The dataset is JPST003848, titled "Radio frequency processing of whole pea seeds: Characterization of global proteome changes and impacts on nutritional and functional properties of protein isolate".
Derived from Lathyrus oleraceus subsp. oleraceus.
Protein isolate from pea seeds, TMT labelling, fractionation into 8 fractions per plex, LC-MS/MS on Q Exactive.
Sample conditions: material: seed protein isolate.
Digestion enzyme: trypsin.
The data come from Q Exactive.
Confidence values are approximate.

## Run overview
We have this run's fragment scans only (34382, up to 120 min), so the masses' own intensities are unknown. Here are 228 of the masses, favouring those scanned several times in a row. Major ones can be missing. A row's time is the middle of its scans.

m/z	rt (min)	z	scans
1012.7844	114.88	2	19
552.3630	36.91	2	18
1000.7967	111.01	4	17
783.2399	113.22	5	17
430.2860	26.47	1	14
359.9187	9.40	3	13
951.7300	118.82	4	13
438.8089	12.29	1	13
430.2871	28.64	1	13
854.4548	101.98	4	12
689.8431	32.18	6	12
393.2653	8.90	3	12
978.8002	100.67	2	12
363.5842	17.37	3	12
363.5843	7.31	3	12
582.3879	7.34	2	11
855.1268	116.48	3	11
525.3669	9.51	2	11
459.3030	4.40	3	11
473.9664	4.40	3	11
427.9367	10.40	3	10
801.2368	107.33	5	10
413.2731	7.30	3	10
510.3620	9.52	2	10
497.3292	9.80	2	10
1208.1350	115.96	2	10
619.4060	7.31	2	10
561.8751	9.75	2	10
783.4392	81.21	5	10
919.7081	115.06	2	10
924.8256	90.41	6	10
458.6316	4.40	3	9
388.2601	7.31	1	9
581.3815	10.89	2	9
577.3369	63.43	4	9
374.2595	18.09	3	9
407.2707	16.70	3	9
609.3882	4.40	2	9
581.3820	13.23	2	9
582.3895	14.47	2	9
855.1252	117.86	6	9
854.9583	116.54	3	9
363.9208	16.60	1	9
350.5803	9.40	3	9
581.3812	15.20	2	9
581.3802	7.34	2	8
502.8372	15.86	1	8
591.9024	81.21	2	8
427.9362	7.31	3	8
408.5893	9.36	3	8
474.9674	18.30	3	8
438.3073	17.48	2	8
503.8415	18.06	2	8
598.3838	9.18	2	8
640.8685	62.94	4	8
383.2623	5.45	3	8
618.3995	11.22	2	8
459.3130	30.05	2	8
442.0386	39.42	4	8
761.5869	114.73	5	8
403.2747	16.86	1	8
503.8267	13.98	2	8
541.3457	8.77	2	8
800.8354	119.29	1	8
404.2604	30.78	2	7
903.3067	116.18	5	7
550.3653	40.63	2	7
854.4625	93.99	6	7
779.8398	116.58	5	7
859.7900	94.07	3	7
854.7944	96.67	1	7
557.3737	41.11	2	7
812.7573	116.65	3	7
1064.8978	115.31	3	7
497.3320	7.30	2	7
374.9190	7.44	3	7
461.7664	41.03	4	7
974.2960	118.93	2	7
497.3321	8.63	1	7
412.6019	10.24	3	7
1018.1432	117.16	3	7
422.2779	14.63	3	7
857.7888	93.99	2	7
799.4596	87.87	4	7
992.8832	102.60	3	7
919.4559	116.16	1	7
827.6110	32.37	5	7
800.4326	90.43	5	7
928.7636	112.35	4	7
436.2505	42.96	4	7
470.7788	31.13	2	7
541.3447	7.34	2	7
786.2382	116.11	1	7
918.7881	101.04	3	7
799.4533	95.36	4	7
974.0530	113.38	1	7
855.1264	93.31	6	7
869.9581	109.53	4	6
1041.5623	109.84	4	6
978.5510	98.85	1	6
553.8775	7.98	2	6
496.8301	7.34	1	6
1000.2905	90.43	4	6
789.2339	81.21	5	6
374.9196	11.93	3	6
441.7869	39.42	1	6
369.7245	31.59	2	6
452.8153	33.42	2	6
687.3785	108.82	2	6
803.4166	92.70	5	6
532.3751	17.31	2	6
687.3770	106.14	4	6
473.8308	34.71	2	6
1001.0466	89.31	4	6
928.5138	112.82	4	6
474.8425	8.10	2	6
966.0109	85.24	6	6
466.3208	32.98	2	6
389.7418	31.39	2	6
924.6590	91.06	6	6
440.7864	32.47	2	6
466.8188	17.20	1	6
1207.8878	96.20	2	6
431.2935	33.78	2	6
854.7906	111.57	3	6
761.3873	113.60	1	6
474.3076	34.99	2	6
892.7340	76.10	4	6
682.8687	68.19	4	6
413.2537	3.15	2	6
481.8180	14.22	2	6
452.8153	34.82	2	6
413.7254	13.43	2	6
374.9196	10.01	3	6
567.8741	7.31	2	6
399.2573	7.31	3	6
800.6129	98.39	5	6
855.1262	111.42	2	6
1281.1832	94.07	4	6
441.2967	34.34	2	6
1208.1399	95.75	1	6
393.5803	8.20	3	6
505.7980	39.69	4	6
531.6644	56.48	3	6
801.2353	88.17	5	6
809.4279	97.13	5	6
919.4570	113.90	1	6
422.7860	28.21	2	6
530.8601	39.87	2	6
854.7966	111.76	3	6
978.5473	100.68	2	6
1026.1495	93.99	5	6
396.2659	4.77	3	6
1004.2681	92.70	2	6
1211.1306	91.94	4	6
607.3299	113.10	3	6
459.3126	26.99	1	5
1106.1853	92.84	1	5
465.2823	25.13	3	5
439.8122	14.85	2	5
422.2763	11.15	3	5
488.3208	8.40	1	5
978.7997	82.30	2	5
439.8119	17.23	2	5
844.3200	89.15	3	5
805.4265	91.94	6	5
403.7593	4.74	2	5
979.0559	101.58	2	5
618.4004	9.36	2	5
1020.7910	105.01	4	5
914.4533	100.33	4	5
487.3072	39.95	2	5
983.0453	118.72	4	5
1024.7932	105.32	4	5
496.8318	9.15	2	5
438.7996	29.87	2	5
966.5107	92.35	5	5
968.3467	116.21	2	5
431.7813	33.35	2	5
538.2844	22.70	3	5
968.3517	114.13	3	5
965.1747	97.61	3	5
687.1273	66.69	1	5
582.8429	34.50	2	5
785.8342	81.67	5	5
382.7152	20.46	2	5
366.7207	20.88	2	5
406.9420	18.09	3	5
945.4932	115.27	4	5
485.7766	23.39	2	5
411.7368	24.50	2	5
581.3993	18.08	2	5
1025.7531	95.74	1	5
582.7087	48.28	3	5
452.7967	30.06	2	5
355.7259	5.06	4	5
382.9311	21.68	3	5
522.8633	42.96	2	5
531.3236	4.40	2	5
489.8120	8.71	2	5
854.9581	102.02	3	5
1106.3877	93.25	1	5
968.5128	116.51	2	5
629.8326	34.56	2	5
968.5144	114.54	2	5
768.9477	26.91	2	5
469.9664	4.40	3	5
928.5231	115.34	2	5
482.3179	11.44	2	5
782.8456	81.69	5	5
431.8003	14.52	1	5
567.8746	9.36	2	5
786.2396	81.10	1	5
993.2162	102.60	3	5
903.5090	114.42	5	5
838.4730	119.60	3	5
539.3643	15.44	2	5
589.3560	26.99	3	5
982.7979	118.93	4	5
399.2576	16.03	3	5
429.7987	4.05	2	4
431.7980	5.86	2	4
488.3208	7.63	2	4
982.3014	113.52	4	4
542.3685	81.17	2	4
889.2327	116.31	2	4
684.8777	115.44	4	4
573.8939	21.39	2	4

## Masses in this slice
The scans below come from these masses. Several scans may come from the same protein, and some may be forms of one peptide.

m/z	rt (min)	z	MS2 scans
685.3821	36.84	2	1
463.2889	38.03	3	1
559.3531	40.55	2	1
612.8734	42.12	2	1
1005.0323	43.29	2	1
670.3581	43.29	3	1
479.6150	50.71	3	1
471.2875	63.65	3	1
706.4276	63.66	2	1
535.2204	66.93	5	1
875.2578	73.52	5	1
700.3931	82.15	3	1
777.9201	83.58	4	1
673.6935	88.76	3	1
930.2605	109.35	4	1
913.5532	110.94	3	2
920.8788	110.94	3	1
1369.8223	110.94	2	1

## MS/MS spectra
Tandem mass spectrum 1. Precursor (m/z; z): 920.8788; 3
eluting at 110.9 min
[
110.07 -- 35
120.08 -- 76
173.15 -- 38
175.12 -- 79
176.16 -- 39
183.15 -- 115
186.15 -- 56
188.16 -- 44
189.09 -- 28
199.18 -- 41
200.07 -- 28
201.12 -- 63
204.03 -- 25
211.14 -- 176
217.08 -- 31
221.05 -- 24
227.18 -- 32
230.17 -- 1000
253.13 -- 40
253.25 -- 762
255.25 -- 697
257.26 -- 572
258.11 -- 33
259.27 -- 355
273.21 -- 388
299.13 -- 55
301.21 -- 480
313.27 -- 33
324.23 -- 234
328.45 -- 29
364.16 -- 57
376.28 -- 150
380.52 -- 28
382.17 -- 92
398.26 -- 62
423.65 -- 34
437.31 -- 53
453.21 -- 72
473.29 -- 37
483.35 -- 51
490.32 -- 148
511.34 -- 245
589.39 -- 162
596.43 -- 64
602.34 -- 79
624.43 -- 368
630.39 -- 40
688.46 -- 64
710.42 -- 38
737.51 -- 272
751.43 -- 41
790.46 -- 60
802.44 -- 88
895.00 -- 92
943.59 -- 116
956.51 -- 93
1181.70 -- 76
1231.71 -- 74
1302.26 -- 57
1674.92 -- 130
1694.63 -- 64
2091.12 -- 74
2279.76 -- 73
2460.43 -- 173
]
Peak identities:
230.17 → tag ion
273.21 → a1
301.21 → b1
324.23 → internal-PLL
376.28 → y1
398.26 → b2
437.31 → internal-PLLI
473.29 → y2-NH3
483.35 → a3
490.32 → y2
511.34 → b3
589.39 → y3
596.43 → a4
624.43 → b4
688.46 → y4
737.51 → b5
790.46 → y13²⁺
1181.70 → b9
1674.92 → b14
2460.43 → y21
First choice: (tmt)-APLLIISEDITGEALATLVVNK(tmt) plus a sodium ion in place of a proton (+21.982 Da), site not determined 0.90
Source protein: RuBisCO large subunit-binding protein subunit alpha, chloroplastic (P08926)

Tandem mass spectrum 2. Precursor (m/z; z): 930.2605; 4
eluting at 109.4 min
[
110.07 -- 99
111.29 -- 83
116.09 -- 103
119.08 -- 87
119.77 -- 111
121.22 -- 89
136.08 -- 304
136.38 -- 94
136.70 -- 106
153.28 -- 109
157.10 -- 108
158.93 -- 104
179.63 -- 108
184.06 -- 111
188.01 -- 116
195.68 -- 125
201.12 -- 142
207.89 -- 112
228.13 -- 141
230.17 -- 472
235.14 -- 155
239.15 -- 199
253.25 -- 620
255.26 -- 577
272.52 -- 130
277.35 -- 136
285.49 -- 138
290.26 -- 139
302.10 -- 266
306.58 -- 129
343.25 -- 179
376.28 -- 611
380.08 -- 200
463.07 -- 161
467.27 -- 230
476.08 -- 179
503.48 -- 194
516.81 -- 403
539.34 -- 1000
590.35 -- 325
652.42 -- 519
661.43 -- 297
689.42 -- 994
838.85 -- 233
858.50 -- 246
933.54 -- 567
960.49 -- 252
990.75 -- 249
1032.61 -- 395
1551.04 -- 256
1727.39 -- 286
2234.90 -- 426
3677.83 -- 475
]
Peak identities:
136.08 → Imm-Y
230.17 → tag ion
302.10 → internal-GED
376.28 → y1
539.34 → y2
590.35 → b3
652.42 → y3
661.43 → a4
689.42 → b4
933.54 → b6
1032.61 → b7
First choice: (tmt)-FVNVPFVIADATTLTQAGYVGEDVESILYK(tmt) 0.60
Source protein: CLP protease regulatory subunit clpx1 (KIW84_052380, A0A9D4WPT8), if the peptide is right

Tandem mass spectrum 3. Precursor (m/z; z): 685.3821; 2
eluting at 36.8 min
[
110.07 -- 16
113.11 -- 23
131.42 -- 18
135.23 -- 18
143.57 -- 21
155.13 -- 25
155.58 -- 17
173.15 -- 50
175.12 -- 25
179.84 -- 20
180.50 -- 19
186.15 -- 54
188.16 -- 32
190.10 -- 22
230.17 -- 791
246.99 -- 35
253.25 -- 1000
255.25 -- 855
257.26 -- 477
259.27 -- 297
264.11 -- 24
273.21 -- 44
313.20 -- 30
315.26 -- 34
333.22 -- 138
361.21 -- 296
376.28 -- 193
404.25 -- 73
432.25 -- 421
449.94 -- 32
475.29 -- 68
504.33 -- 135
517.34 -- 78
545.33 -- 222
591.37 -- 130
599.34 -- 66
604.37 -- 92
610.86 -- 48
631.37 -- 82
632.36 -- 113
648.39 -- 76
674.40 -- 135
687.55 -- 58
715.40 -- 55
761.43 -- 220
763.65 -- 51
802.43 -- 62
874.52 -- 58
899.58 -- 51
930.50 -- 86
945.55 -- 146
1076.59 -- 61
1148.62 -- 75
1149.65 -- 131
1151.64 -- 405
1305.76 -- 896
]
Peak identities:
230.17 → tag ion
333.22 → a1
361.21 → b1
376.28 → y1
404.25 → a2
432.25 → b2
504.33 → y2
517.34 → a3
545.33 → b3
591.37 → y3
604.37 → a4
632.36 → b4
674.40 → y4-CH4SO
715.40 → b5-CH4SO
761.43 → y5-CH4SO
802.43 → b6-CH4SO
874.52 → y6-CH4SO
945.55 → y7-CH4SO
First choice: (tmt)-MALSM(ox)SQK(tmt) 0.99
Source protein: Protein FATTY ACID EXPORT 2, chloroplastic (KIW84_040727, A0A9D5AQ56)

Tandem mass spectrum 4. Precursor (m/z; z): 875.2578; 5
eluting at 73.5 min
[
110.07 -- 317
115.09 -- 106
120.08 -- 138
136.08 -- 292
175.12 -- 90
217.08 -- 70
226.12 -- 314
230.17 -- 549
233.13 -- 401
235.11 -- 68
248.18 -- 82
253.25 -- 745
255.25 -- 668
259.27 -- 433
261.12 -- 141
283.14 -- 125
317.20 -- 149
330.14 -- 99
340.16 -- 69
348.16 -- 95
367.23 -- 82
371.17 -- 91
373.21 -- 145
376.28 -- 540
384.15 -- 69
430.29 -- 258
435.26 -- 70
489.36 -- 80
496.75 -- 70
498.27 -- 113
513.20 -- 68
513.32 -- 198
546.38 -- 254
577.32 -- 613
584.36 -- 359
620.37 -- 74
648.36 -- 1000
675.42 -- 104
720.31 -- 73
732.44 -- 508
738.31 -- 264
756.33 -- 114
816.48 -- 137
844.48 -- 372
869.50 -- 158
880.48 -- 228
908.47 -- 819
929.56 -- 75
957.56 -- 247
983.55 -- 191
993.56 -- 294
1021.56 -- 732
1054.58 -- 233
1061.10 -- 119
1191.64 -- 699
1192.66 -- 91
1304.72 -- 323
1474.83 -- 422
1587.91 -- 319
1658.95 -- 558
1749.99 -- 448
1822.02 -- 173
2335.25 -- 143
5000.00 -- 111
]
Peak identities:
110.07 → Imm-H
136.08 → Imm-Y
217.08 → internal-SE
226.12 → internal-PQ
230.17 → tag ion
233.13 → internal-PY-CO
261.12 → internal-PY
283.14 → internal-PQG
317.20 → b1
330.14 → internal-SPY-H2O
340.16 → internal-PQGG
348.16 → internal-SPY
376.28 → y1
430.29 → b2
435.26 → y6²⁺
489.36 → y2
513.32 → b3-CH4SO
546.38 → y3
577.32 → b3
584.36 → b4-CH4SO
620.37 → a4
648.36 → b4
675.42 → y4
732.44 → y5
844.48 → b6-CH4SO
869.50 → y6
880.48 → a6
908.47 → b6
957.56 → b7-CH4SO
983.55 → y7
993.56 → a7
1021.56 → b7
1054.58 → y8
1191.64 → y9
1304.72 → y10
1474.83 → y12
1587.91 → y13
1658.95 → y14
1822.02 → y15
First choice: (tmt)-SLM(ox)APYLPQGGTGGGGSPYSEGGALYALGLIHANHGEGIK(tmt) 0.99
Source protein: 26S proteasome non-ATPase regulatory subunit 1 homolog (KIW84_070205, A0A9D4ZTB4)

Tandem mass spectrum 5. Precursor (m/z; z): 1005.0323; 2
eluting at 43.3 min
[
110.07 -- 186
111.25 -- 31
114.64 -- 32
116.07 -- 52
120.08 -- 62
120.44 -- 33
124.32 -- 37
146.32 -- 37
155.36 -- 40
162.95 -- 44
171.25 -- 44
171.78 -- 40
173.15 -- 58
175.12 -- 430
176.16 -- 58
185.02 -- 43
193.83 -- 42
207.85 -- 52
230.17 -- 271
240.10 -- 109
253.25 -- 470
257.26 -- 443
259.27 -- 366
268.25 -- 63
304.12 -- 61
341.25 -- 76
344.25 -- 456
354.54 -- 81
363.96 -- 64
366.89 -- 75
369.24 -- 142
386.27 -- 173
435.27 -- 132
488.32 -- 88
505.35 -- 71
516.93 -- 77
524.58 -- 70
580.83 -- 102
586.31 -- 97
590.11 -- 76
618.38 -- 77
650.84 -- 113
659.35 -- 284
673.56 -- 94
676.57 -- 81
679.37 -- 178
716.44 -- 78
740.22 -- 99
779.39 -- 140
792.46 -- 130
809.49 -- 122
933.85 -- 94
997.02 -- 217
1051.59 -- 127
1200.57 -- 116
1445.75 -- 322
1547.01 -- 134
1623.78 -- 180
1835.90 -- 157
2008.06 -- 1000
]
Peak identities:
110.07 → Imm-H
120.08 → Imm-F
175.12 → y1
230.17 → tag ion
386.27 → b1
435.27 → y3
505.35 → a2
586.31 → b8-NH3²⁺
650.84 → b9-NH3²⁺
659.35 → b9²⁺
679.37 → b3-NH3
779.39 → b11-NH3²⁺
792.46 → b4-NH3
809.49 → b4
1051.59 → b7
1200.57 → y10
1445.75 → b10
1623.78 → y13
First choice: (tmt)-RFYLAGNHEQEFLR 0.99
Source protein: Legumin A2 (LEGA2, P15838)

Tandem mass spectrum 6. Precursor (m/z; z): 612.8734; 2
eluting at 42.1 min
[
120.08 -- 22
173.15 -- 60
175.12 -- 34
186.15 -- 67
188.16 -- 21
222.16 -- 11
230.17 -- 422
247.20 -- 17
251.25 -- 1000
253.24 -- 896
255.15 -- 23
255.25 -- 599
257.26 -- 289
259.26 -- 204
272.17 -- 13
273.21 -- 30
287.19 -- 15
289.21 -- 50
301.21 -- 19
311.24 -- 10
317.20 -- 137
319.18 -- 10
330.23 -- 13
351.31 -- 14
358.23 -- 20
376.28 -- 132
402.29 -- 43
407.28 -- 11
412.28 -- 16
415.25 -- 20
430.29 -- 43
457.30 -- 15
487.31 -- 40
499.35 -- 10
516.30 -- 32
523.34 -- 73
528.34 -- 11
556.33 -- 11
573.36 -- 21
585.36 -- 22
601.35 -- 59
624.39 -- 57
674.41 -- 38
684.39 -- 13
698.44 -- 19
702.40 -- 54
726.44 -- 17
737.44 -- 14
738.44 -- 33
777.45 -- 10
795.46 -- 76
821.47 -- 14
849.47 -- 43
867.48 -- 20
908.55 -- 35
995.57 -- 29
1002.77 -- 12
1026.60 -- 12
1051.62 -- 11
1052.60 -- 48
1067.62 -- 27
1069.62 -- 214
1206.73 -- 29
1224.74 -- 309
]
Peak identities:
120.08 → Imm-F
230.17 → tag ion
289.21 → a1
317.20 → b1
376.28 → y1
402.29 → a2
412.28 → b2-H2O
430.29 → b2
487.31 → b3
523.34 → y2
573.36 → a4
601.35 → b4
624.39 → y3
674.41 → a5
684.39 → b5-H2O
702.40 → b5
738.44 → y4
777.45 → y5-H2O
795.46 → y5
821.47 → a6
849.47 → b6
908.55 → y6
1224.74 → parent
First choice: (tmt)-SLGNTFK(tmt) 0.99
Source protein: ATP synthase protein MI25 (KIW84_054804, A0A9D4WV95)

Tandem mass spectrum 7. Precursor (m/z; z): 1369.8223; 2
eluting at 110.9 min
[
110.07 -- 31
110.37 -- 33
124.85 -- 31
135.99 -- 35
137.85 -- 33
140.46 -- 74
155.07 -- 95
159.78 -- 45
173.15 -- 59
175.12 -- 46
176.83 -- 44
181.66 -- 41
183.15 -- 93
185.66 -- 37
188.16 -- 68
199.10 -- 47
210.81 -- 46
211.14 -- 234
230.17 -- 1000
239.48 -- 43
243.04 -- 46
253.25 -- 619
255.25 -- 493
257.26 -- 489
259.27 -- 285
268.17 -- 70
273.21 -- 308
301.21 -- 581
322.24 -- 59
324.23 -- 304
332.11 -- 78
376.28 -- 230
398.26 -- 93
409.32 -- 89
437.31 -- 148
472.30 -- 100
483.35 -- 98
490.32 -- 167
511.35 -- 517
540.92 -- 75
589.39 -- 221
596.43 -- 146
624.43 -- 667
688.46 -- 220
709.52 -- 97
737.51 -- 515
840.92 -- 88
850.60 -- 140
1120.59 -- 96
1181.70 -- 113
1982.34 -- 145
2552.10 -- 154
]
Relative to scan 1, this peptide measures about 21.98 Da lighter. Recurring here: that scan's b3, b4, b5, b9, y1, y2, y3 and y4.
Peak identities:
183.15 → internal-PL-CO
211.14 → internal-PL
230.17 → tag ion
273.21 → a1
301.21 → b1
324.23 → internal-PLL
332.11 → internal-SED
376.28 → y1
398.26 → b2
437.31 → internal-PLLI
483.35 → a3
490.32 → y2
511.35 → b3
589.39 → y3
596.43 → a4
624.43 → b4
688.46 → y4
709.52 → a5
737.51 → b5
850.60 → b6
1181.70 → b9
First choice: (tmt)-APLLIISEDITGEALATLVVNK(tmt) 0.99
Source protein: RuBisCO large subunit-binding protein subunit alpha, chloroplastic (P08926)

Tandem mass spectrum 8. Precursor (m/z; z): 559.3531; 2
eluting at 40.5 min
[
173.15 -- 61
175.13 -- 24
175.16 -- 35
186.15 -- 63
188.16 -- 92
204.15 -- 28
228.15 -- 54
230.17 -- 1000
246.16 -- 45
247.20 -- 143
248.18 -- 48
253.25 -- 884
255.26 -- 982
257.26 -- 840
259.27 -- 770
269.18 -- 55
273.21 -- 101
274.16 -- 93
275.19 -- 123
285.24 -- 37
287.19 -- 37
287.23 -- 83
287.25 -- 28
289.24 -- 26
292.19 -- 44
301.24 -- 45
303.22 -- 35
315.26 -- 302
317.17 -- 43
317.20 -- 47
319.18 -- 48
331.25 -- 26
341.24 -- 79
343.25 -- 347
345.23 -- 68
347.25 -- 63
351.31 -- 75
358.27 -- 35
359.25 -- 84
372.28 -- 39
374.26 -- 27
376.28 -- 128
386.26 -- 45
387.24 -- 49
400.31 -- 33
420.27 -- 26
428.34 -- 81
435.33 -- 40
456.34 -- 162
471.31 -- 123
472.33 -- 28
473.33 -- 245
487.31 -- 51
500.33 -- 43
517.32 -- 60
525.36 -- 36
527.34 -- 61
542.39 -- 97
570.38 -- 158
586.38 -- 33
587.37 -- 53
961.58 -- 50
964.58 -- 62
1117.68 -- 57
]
Peak identities: nothing assigned
First choice: no confident match

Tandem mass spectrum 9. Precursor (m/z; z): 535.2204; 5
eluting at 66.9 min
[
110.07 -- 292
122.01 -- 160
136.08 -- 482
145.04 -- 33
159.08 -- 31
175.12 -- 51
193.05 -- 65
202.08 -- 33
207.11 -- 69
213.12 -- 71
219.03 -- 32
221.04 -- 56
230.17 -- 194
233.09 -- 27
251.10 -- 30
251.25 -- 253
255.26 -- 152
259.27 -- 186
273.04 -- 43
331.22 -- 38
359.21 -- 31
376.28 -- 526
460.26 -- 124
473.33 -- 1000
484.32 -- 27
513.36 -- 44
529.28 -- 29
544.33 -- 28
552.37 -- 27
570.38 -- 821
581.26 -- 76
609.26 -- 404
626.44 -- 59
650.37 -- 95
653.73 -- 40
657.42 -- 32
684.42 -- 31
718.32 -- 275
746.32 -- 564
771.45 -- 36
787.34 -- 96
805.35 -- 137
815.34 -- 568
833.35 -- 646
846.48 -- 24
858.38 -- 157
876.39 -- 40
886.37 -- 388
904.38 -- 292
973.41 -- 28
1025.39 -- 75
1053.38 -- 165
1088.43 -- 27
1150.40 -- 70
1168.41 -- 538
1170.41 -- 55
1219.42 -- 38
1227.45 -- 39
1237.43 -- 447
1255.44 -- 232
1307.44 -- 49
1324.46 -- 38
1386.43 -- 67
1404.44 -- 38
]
Peak identities: nothing assigned
First choice: no reliable match

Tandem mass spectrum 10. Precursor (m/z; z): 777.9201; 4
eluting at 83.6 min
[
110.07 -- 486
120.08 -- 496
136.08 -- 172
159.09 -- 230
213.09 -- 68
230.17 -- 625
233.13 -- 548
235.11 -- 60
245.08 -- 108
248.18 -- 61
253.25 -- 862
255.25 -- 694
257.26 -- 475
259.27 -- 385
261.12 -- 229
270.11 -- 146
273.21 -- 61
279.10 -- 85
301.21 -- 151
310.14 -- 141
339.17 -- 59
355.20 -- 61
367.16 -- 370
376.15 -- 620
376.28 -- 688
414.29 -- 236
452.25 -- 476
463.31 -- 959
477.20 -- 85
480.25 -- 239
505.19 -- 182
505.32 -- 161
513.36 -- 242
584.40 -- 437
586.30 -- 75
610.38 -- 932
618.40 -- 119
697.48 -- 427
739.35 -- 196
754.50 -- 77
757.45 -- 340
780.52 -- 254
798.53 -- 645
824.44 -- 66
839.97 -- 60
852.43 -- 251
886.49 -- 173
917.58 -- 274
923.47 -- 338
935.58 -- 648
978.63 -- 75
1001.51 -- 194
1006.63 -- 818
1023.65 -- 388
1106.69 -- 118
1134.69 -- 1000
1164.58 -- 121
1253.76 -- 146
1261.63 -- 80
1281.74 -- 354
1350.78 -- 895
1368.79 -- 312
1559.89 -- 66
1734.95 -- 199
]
Peak identities:
110.07 → Imm-H
120.08 → Imm-F
136.08 → Imm-Y
213.09 → internal-PD
230.17 → tag ion
233.13 → internal-PY-CO
245.08 → internal-DE
261.12 → internal-PY
270.11 → internal-PDG
273.21 → a1
279.10 → internal-YD
301.21 → b1
310.14 → internal-PPD
367.16 → internal-PPDG
376.15 → internal-PYD
376.28 → y1
414.29 → b2
463.31 → y2
480.25 → internal-PPDGL
505.19 → internal-PYDE
513.36 → b3
584.40 → b4
610.38 → y3
697.48 → b5
757.45 → y4
780.52 → b6-H2O
798.53 → b6
886.49 → y5
917.58 → b7-H2O
935.58 → b7
978.63 → a8
1001.51 → y6
1006.63 → b8
1106.69 → a9
1134.69 → b9
1164.58 → y7
1253.76 → a10
1261.63 → y8
1281.74 → b10
1350.78 → b11-H2O
1368.79 → b11
1734.95 → b15
First choice: (tmt)-AIVALTHAQFSPPDGLPYDEFFSK(tmt) 0.99
Source protein: Translocase of chloroplast 34 (TOC34, Q41009)

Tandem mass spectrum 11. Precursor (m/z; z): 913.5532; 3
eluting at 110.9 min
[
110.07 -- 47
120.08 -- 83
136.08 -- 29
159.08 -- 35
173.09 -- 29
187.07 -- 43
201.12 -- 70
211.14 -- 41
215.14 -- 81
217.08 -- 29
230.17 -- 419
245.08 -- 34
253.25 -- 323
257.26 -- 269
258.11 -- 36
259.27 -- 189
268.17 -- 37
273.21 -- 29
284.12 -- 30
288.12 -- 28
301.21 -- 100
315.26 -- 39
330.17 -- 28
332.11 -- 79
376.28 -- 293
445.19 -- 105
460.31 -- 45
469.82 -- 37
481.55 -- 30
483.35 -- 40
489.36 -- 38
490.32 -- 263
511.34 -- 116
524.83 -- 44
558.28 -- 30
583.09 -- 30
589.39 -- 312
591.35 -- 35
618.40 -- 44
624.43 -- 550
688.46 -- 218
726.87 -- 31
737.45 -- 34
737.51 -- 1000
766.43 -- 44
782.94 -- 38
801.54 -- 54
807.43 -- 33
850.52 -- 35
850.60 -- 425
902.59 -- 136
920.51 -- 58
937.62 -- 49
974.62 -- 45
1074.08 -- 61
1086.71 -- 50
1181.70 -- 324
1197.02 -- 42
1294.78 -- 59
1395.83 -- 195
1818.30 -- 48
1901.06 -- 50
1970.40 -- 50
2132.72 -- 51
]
Same neutral mass as scan 7, in a different charge state and at about the same time. Recurring here: scan 7's b4, b5, b6, b9, y1, y2, y3 and y4.
Peak identities:
159.08 → internal-TG
173.09 → internal-AT
187.07 → internal-GE
201.12 → internal-IS
211.14 → internal-PL
215.14 → internal-IT
217.08 → internal-SE
230.17 → tag ion
245.08 → internal-ED
258.11 → internal-GEA
273.21 → a1
288.12 → internal-TGE
301.21 → b1
330.17 → internal-ISE
332.11 → internal-SED
376.28 → y1
445.19 → internal-ISED
483.35 → a3
490.32 → y2
511.34 → b3
589.39 → y3
624.43 → b4
688.46 → y4
737.51 → b5
801.54 → y5
850.60 → b6
902.59 → y6
937.62 → b7
1086.71 → y8
1181.70 → b9
1294.78 → b10
1395.83 → b11
First choice: (tmt)-APLLIISEDITGEALATLVVNK(tmt) 0.99
Source protein: RuBisCO large subunit-binding protein subunit alpha, chloroplastic (P08926)

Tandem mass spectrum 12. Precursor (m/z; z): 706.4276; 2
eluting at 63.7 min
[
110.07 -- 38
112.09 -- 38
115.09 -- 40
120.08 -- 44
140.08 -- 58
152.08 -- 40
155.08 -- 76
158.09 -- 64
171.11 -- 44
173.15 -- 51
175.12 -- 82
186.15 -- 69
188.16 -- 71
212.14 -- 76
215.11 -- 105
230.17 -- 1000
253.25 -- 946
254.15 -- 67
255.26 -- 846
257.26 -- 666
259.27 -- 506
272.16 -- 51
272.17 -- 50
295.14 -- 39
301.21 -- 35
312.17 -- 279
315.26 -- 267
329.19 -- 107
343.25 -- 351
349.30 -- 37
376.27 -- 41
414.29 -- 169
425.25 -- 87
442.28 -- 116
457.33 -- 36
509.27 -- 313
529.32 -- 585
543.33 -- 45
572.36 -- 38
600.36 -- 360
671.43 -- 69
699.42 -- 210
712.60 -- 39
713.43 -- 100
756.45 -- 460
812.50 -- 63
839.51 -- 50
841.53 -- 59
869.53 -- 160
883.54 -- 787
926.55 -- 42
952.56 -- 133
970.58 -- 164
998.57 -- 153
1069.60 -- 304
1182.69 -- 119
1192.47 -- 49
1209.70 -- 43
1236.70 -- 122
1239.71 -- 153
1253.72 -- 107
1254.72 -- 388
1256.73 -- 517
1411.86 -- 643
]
Peak identities:
112.09 → Imm-R-NH3
158.09 → y1-NH3
175.12 → y1
230.17 → tag ion
254.15 → internal-GLT-H2O
272.16 → internal-GLT
272.17 → y2
312.17 → y3-NH3
315.26 → a1
329.19 → y3
343.25 → b1
414.29 → b2
425.25 → y4-NH3
442.28 → y4
529.32 → b3
543.33 → y5
572.36 → a4
600.36 → b4
671.43 → a5
699.42 → b5
713.43 → y7
756.45 → b6
812.50 → y8
869.53 → b7
883.54 → y9
952.56 → b8-H2O
970.58 → b8
998.57 → y10
1069.60 → y11
1411.86 → parent
First choice: (tmt)-LADAVGLTLGPR 0.99
Source protein: RuBisCO large subunit-binding protein subunit alpha, chloroplastic (P08926)

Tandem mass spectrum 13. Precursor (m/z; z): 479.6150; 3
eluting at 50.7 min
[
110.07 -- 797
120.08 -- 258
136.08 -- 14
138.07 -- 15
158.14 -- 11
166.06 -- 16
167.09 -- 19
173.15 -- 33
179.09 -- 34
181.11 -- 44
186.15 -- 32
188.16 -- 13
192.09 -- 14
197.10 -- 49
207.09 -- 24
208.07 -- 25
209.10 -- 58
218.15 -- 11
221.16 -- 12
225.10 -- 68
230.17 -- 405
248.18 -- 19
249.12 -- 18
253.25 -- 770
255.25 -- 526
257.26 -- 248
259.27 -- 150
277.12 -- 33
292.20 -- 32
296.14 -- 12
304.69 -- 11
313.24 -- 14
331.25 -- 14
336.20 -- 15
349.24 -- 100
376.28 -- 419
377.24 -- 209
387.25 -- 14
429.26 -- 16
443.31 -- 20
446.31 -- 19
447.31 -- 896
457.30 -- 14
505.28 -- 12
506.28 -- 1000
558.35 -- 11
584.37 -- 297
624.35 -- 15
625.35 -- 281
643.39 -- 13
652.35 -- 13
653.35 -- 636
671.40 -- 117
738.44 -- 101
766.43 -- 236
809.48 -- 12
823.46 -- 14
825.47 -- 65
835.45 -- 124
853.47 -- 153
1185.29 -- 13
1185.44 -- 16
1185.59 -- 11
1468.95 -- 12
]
Peak identities:
110.07 → Imm-H
120.08 → Imm-F
181.11 → internal-HA-CO
197.10 → internal-SH-CO
207.09 → internal-SH-H2O
209.10 → internal-HA
225.10 → internal-SH
230.17 → tag ion
249.12 → internal-EF-CO
277.12 → internal-EF
296.14 → internal-SHA
336.20 → y4²⁺
349.24 → a1
376.28 → y1
377.24 → b1
447.31 → y2
506.28 → b2
584.37 → y3
625.35 → a3
653.35 → b3
671.40 → y4
738.44 → a4
766.43 → b4
825.47 → a5
835.45 → b5-H2O
853.47 → b5
First choice: (tmt)-FEFLSHAK(tmt) 0.99
Source protein: 26S proteasome non-ATPase regulatory subunit 1 homolog (KIW84_070205, A0A9D4ZTB4)

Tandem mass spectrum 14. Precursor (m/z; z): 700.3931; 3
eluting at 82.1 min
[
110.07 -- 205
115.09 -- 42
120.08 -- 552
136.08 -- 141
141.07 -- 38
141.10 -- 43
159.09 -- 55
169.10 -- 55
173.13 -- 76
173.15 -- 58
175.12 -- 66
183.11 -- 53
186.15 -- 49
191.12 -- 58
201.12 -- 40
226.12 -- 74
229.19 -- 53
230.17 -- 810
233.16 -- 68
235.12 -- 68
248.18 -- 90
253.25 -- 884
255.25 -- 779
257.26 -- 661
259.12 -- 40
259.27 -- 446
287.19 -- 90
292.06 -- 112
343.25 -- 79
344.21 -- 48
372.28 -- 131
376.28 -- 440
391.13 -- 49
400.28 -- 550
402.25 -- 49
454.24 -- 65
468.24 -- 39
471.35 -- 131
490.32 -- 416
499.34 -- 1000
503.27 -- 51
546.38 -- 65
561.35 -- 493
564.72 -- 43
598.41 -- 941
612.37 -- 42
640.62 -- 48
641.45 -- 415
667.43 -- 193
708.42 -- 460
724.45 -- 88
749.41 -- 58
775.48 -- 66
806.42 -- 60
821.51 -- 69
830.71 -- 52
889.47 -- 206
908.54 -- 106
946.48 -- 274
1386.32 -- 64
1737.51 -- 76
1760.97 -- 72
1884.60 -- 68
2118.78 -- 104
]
Peak identities:
120.08 → Imm-F
173.13 → internal-SI-CO
183.11 → internal-SI-H2O
201.12 → internal-SI
230.17 → tag ion
287.19 → b1
372.28 → a2
376.28 → y1
400.28 → b2
471.35 → a3
490.32 → y2
499.34 → b3
561.35 → y3
598.41 → b4
708.42 → y4
821.51 → y5
908.54 → y6
First choice: [+229.1629]-GLVVC[+45.9877]GTGAGVSIFANK[+229.1629] as its M+2 isotope 0.90
Source protein: Cupin type-2 domain-containing protein (KIW84_030381, A0A9D4XPH6)

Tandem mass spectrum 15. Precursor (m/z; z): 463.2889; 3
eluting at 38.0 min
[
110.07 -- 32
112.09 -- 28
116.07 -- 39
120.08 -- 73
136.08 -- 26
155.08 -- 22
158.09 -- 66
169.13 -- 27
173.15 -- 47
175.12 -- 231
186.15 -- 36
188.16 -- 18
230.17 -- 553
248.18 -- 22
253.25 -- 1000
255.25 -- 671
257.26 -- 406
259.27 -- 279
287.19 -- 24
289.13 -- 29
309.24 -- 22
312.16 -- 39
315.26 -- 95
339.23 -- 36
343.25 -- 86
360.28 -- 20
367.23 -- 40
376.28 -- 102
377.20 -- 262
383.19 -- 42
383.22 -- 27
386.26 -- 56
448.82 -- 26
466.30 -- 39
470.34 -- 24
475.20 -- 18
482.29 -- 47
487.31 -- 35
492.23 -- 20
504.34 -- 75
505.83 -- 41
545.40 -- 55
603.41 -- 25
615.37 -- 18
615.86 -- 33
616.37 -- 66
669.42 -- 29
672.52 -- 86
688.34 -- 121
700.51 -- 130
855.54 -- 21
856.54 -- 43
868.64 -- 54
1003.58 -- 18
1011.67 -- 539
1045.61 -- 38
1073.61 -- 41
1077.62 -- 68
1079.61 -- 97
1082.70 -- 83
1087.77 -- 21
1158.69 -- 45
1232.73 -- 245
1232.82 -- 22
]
Peak identities:
112.09 → Imm-R-NH3
158.09 → y1-NH3
175.12 → y1
230.17 → tag ion
289.13 → y2-NH3
312.16 → internal-PVD
315.26 → a1
343.25 → b1
377.20 → y3
383.19 → internal-PVDA
448.82 → b4²⁺
475.20 → y4-NH3
492.23 → y4
669.42 → internal-K(tmt)PVD
672.52 → a2
688.34 → y6
700.51 → b2
1011.67 → b5
1045.61 → y7
1082.70 → b6
First choice: (tmt)-IK(tmt)PVDAMR 0.99
Source protein: soluble epoxide hydrolase (KIW84_030575, A0A9D4XSR8)

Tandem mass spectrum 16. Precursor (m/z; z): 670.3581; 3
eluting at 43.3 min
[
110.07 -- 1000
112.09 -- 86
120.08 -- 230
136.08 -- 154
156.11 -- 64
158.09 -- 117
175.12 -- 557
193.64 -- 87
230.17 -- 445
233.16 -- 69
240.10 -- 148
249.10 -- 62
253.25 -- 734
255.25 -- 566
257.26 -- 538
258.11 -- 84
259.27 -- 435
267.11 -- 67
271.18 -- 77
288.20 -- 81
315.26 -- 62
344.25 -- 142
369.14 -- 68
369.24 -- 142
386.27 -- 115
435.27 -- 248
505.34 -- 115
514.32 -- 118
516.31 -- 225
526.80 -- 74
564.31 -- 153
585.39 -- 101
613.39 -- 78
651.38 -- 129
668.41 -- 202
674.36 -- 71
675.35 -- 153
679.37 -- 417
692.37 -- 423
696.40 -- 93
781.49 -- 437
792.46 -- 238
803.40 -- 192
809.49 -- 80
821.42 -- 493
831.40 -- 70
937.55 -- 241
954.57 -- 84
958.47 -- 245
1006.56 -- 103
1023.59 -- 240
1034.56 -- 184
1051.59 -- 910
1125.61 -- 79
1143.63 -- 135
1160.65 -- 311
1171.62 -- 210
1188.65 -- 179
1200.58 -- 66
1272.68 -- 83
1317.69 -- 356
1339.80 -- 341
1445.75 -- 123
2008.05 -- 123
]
The same neutral mass as scan 5, at another charge and at about the same time. The peaks in common include that scan's b1, b4, b7, b10, y1, y3 and y10.
Peak identities:
110.07 → Imm-H
112.09 → Imm-R-NH3
120.08 → Imm-F
136.08 → Imm-Y
158.09 → y1-NH3
175.12 → y1
193.64 → b1²⁺
230.17 → tag ion
240.10 → internal-EQ-H2O
249.10 → internal-HE-H2O
258.11 → internal-EQ
267.11 → internal-HE
271.18 → y2-NH3
288.20 → y2
386.27 → b1
435.27 → y3
505.34 → a2
516.31 → b2-NH3
564.31 → y4
668.41 → a3
674.36 → y5-H2O
675.35 → y5-NH3
679.37 → b3-NH3
692.37 → y5
696.40 → b3
781.49 → a4
792.46 → b4-NH3
803.40 → y6-H2O
809.49 → b4
821.42 → y6
937.55 → b6
958.47 → y7
1023.59 → a7
1034.56 → b7-NH3
1051.59 → b7
1160.65 → a8
1171.62 → b8-NH3
1188.65 → b8
1200.58 → y10
1317.69 → b9
1445.75 → b10
First choice: (tmt)-RFYLAGNHEQEFLR 0.99
Source protein: Legumin A2 (LEGA2, P15838)

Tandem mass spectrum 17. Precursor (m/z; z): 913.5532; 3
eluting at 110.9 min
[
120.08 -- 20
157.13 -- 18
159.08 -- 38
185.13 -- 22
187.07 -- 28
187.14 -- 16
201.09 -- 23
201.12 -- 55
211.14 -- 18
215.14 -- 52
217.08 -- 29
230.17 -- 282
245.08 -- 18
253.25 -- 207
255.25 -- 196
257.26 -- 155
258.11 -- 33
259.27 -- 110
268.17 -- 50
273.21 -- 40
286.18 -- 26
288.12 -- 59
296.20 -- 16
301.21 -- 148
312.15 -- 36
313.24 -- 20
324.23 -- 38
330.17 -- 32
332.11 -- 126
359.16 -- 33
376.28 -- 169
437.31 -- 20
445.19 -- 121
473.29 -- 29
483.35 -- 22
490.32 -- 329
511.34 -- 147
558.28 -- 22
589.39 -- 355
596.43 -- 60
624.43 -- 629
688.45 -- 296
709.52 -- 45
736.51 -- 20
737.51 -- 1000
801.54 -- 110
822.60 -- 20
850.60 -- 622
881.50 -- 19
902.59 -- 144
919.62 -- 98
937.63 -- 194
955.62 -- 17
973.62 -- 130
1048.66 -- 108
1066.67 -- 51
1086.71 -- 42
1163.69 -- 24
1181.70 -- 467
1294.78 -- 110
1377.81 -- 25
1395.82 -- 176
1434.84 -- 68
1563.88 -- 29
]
The same precursor as scan 11 and at about the same time. Recurring here: that scan's b11, y1, y2, y3, y4, y5, y6 and y8.
Peak identities:
157.13 → internal-AL-CO
159.08 → internal-TG
185.13 → internal-AL
187.07 → internal-GE
187.14 → internal-IT-CO
201.09 → internal-EA
201.12 → internal-IS
211.14 → internal-PL
215.14 → internal-IT
217.08 → internal-SE
230.17 → tag ion
245.08 → internal-ED
258.11 → internal-GEA
268.17 → internal-LAT-H2O
273.21 → a1
286.18 → internal-LAT
288.12 → internal-TGE
301.21 → b1
312.15 → internal-ISE-H2O
324.23 → internal-PLL
330.17 → internal-ISE
332.11 → internal-SED
359.16 → internal-TGEA
376.28 → y1
437.31 → internal-PLLI
445.19 → internal-ISED
473.29 → y2-NH3
483.35 → a3
490.32 → y2
511.34 → b3
589.39 → y3
596.43 → a4
624.43 → b4
688.45 → y4
709.52 → a5
737.51 → b5
801.54 → y5
822.60 → a6
850.60 → b6
902.59 → y6
919.62 → b7-H2O
937.63 → b7
955.62 → y7-H2O
973.62 → y7
1048.66 → b8-H2O
1066.67 → b8
1086.71 → y8
1163.69 → b9-H2O
1181.70 → b9
1294.78 → b10
1377.81 → b11-H2O
1395.82 → b11
1434.84 → b12-H2O
1563.88 → b13-H2O
First choice: (tmt)-APLLIISEDITGEALATLVVNK(tmt) 0.99
Source protein: RuBisCO large subunit-binding protein subunit alpha, chloroplastic (P08926)

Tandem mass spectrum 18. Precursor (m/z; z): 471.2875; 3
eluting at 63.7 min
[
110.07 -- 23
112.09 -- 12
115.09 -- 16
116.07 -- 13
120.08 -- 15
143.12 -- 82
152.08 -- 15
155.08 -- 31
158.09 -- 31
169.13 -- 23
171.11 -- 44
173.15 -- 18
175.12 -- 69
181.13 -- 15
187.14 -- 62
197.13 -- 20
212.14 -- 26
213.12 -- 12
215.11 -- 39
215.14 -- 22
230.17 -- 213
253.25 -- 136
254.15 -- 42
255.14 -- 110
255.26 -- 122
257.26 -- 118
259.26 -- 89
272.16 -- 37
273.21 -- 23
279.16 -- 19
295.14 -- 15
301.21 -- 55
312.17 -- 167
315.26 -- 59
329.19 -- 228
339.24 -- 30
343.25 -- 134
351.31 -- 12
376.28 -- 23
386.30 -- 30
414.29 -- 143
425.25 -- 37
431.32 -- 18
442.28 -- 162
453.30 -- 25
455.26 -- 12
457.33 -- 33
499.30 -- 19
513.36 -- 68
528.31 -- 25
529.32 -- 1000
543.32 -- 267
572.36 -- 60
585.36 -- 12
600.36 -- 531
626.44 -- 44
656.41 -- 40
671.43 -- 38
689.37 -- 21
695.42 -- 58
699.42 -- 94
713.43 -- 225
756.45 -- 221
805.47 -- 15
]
The same neutral mass as scan 12, in a different charge state and at about the same time. The peaks in common include that scan's b4, b5, b6, y1, y3, y4, y5 and y7.
Peak identities:
112.09 → Imm-R-NH3
143.12 → internal-AV-CO
155.08 → internal-GP
158.09 → y1-NH3
171.11 → internal-AV
175.12 → y1
187.14 → internal-LT-CO
197.13 → internal-LT-H2O
215.14 → internal-LT
230.17 → tag ion
254.15 → internal-GLT-H2O
255.14 → y2-NH3
272.16 → internal-GLT
312.17 → y3-NH3
315.26 → a1
329.19 → y3
343.25 → b1
386.30 → a2
414.29 → b2
425.25 → y4-NH3
442.28 → y4
529.32 → b3
543.32 → y5
572.36 → a4
600.36 → b4
656.41 → y6
671.43 → a5
695.42 → y7-H2O
699.42 → b5
713.43 → y7
756.45 → b6
First choice: (tmt)-LADAVGLTLGPR 0.99
Source protein: RuBisCO large subunit-binding protein subunit alpha, chloroplastic (P08926)

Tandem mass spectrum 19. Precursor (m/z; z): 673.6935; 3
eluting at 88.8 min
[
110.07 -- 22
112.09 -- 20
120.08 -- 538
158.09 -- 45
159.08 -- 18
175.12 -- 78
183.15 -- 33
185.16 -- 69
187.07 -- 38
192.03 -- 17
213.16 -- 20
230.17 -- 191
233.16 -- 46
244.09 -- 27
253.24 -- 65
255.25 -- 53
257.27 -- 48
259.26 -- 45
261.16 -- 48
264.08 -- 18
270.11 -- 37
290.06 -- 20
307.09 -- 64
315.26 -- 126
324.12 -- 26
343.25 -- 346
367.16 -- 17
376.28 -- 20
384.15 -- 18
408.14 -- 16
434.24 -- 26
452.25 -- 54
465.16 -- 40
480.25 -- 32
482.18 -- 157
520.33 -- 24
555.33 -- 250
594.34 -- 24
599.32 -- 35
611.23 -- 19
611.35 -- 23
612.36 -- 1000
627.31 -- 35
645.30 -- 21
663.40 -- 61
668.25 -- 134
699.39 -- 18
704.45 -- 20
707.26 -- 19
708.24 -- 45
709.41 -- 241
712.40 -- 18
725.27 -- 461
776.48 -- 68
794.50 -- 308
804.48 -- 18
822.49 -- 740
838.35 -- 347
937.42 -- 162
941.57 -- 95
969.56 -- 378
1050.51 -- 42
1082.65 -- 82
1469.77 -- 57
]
Peak identities:
112.09 → Imm-R-NH3
120.08 → Imm-F
158.09 → y1-NH3
159.08 → internal-GT
175.12 → y1
185.16 → internal-LV-CO
187.07 → internal-GE
213.16 → internal-LV
230.17 → tag ion
233.16 → internal-IF-CO
244.09 → internal-GGE
261.16 → internal-IF
270.11 → internal-PDG
307.09 → y2-NH3
315.26 → a1
324.12 → y2
343.25 → b1
367.16 → internal-PDGP
408.14 → y3-NH3
465.16 → y4-NH3
480.25 → internal-PDGPI
482.18 → y4
555.33 → b3
594.34 → b4-H2O
611.23 → y5
612.36 → b4
627.31 → internal-PDGPIF
668.25 → y6
707.26 → y7-H2O
708.24 → y7-NH3
709.41 → b5
725.27 → y7
794.50 → a6
804.48 → b6-H2O
822.49 → b6
838.35 → y8
937.42 → y9
941.57 → a7
969.56 → b7
1050.51 → y10
1082.65 → b8
First choice: [+229.1629]-IPDGPIFLVIGGEGTC[+45.9877]R 0.90
Source protein: Serine protease eda2 (KIW84_042964, A0A9D4XE43)

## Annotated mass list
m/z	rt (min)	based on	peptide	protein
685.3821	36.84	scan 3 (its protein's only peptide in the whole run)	(tmt)-MALSM(ox)SQK(tmt)	Protein FATTY ACID EXPORT 2, chloroplastic (A0A9D5AQ56) (rests on one peptide)
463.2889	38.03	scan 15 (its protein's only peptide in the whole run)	(tmt)-IK(tmt)PVDAMR	soluble epoxide hydrolase (A0A9D4XSR8) (rests on one peptide)
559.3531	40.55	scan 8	no label	-
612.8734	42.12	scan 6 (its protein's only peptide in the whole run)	(tmt)-SLGNTFK(tmt)	ATP synthase protein MI25 (A0A9D4WV95) (rests on one peptide)
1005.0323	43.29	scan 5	(tmt)-RFYLAGNHEQEFLR	LEGA2
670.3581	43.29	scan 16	(tmt)-RFYLAGNHEQEFLR	LEGA2
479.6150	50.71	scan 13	(tmt)-FEFLSHAK(tmt)	26S proteasome non-ATPase regulatory subunit 1 homolog (A0A9D4ZTB4)
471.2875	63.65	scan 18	(tmt)-LADAVGLTLGPR	RuBisCO large subunit-binding protein subunit alpha, chloroplastic (P08926)
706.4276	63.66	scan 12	(tmt)-LADAVGLTLGPR	RuBisCO large subunit-binding protein subunit alpha, chloroplastic (P08926)
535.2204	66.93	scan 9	no label	-
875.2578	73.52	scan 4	(tmt)-SLM(ox)APYLPQGGTGGGGSPYSEGGALYALGLIHANHGEGIK(tmt)	26S proteasome non-ATPase regulatory subunit 1 homolog (A0A9D4ZTB4)
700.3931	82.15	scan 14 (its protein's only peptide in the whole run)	[+229.1629]-GLVVC[+45.9877]GTGAGVSIFANK[+229.1629] as its M+2 isotope	Cupin type-2 domain-containing protein (A0A9D4XPH6) (rests on one peptide)
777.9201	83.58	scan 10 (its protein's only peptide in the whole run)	(tmt)-AIVALTHAQFSPPDGLPYDEFFSK(tmt)	TOC34 (rests on one peptide)
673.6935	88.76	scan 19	[+229.1629]-IPDGPIFLVIGGEGTC[+45.9877]R	Serine protease eda2 (A0A9D4XE43)
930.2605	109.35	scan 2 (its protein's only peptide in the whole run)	(tmt)-FVNVPFVIADATTLTQAGYVGEDVESILYK(tmt) (uncertain)	CLP protease regulatory subunit clpx1 (A0A9D4WPT8), if the peptide is right (rests on one peptide)
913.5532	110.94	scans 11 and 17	(tmt)-APLLIISEDITGEALATLVVNK(tmt)	RuBisCO large subunit-binding protein subunit alpha, chloroplastic (P08926)
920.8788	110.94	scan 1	(tmt)-APLLIISEDITGEALATLVVNK(tmt) with a sodium ion in place of a proton (+21.982 Da) (unlocalised)	RuBisCO large subunit-binding protein subunit alpha, chloroplastic (P08926)
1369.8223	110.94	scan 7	(tmt)-APLLIISEDITGEALATLVVNK(tmt)	RuBisCO large subunit-binding protein subunit alpha, chloroplastic (P08926)

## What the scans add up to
- Scans 1, 7, 11, 12, 17 and 18: 2 peptides of RuBisCO large subunit-binding protein subunit alpha, chloroplastic (P08926). These scans cover residues 69-80 and 290-311 of its 587 residues.
- Scans 4 and 13: 2 peptides of 26S proteasome non-ATPase regulatory subunit 1 homolog (KIW84_070205, A0A9D4ZTB4). These scans cover residues 435-474 and 815-822 of its 1005 residues.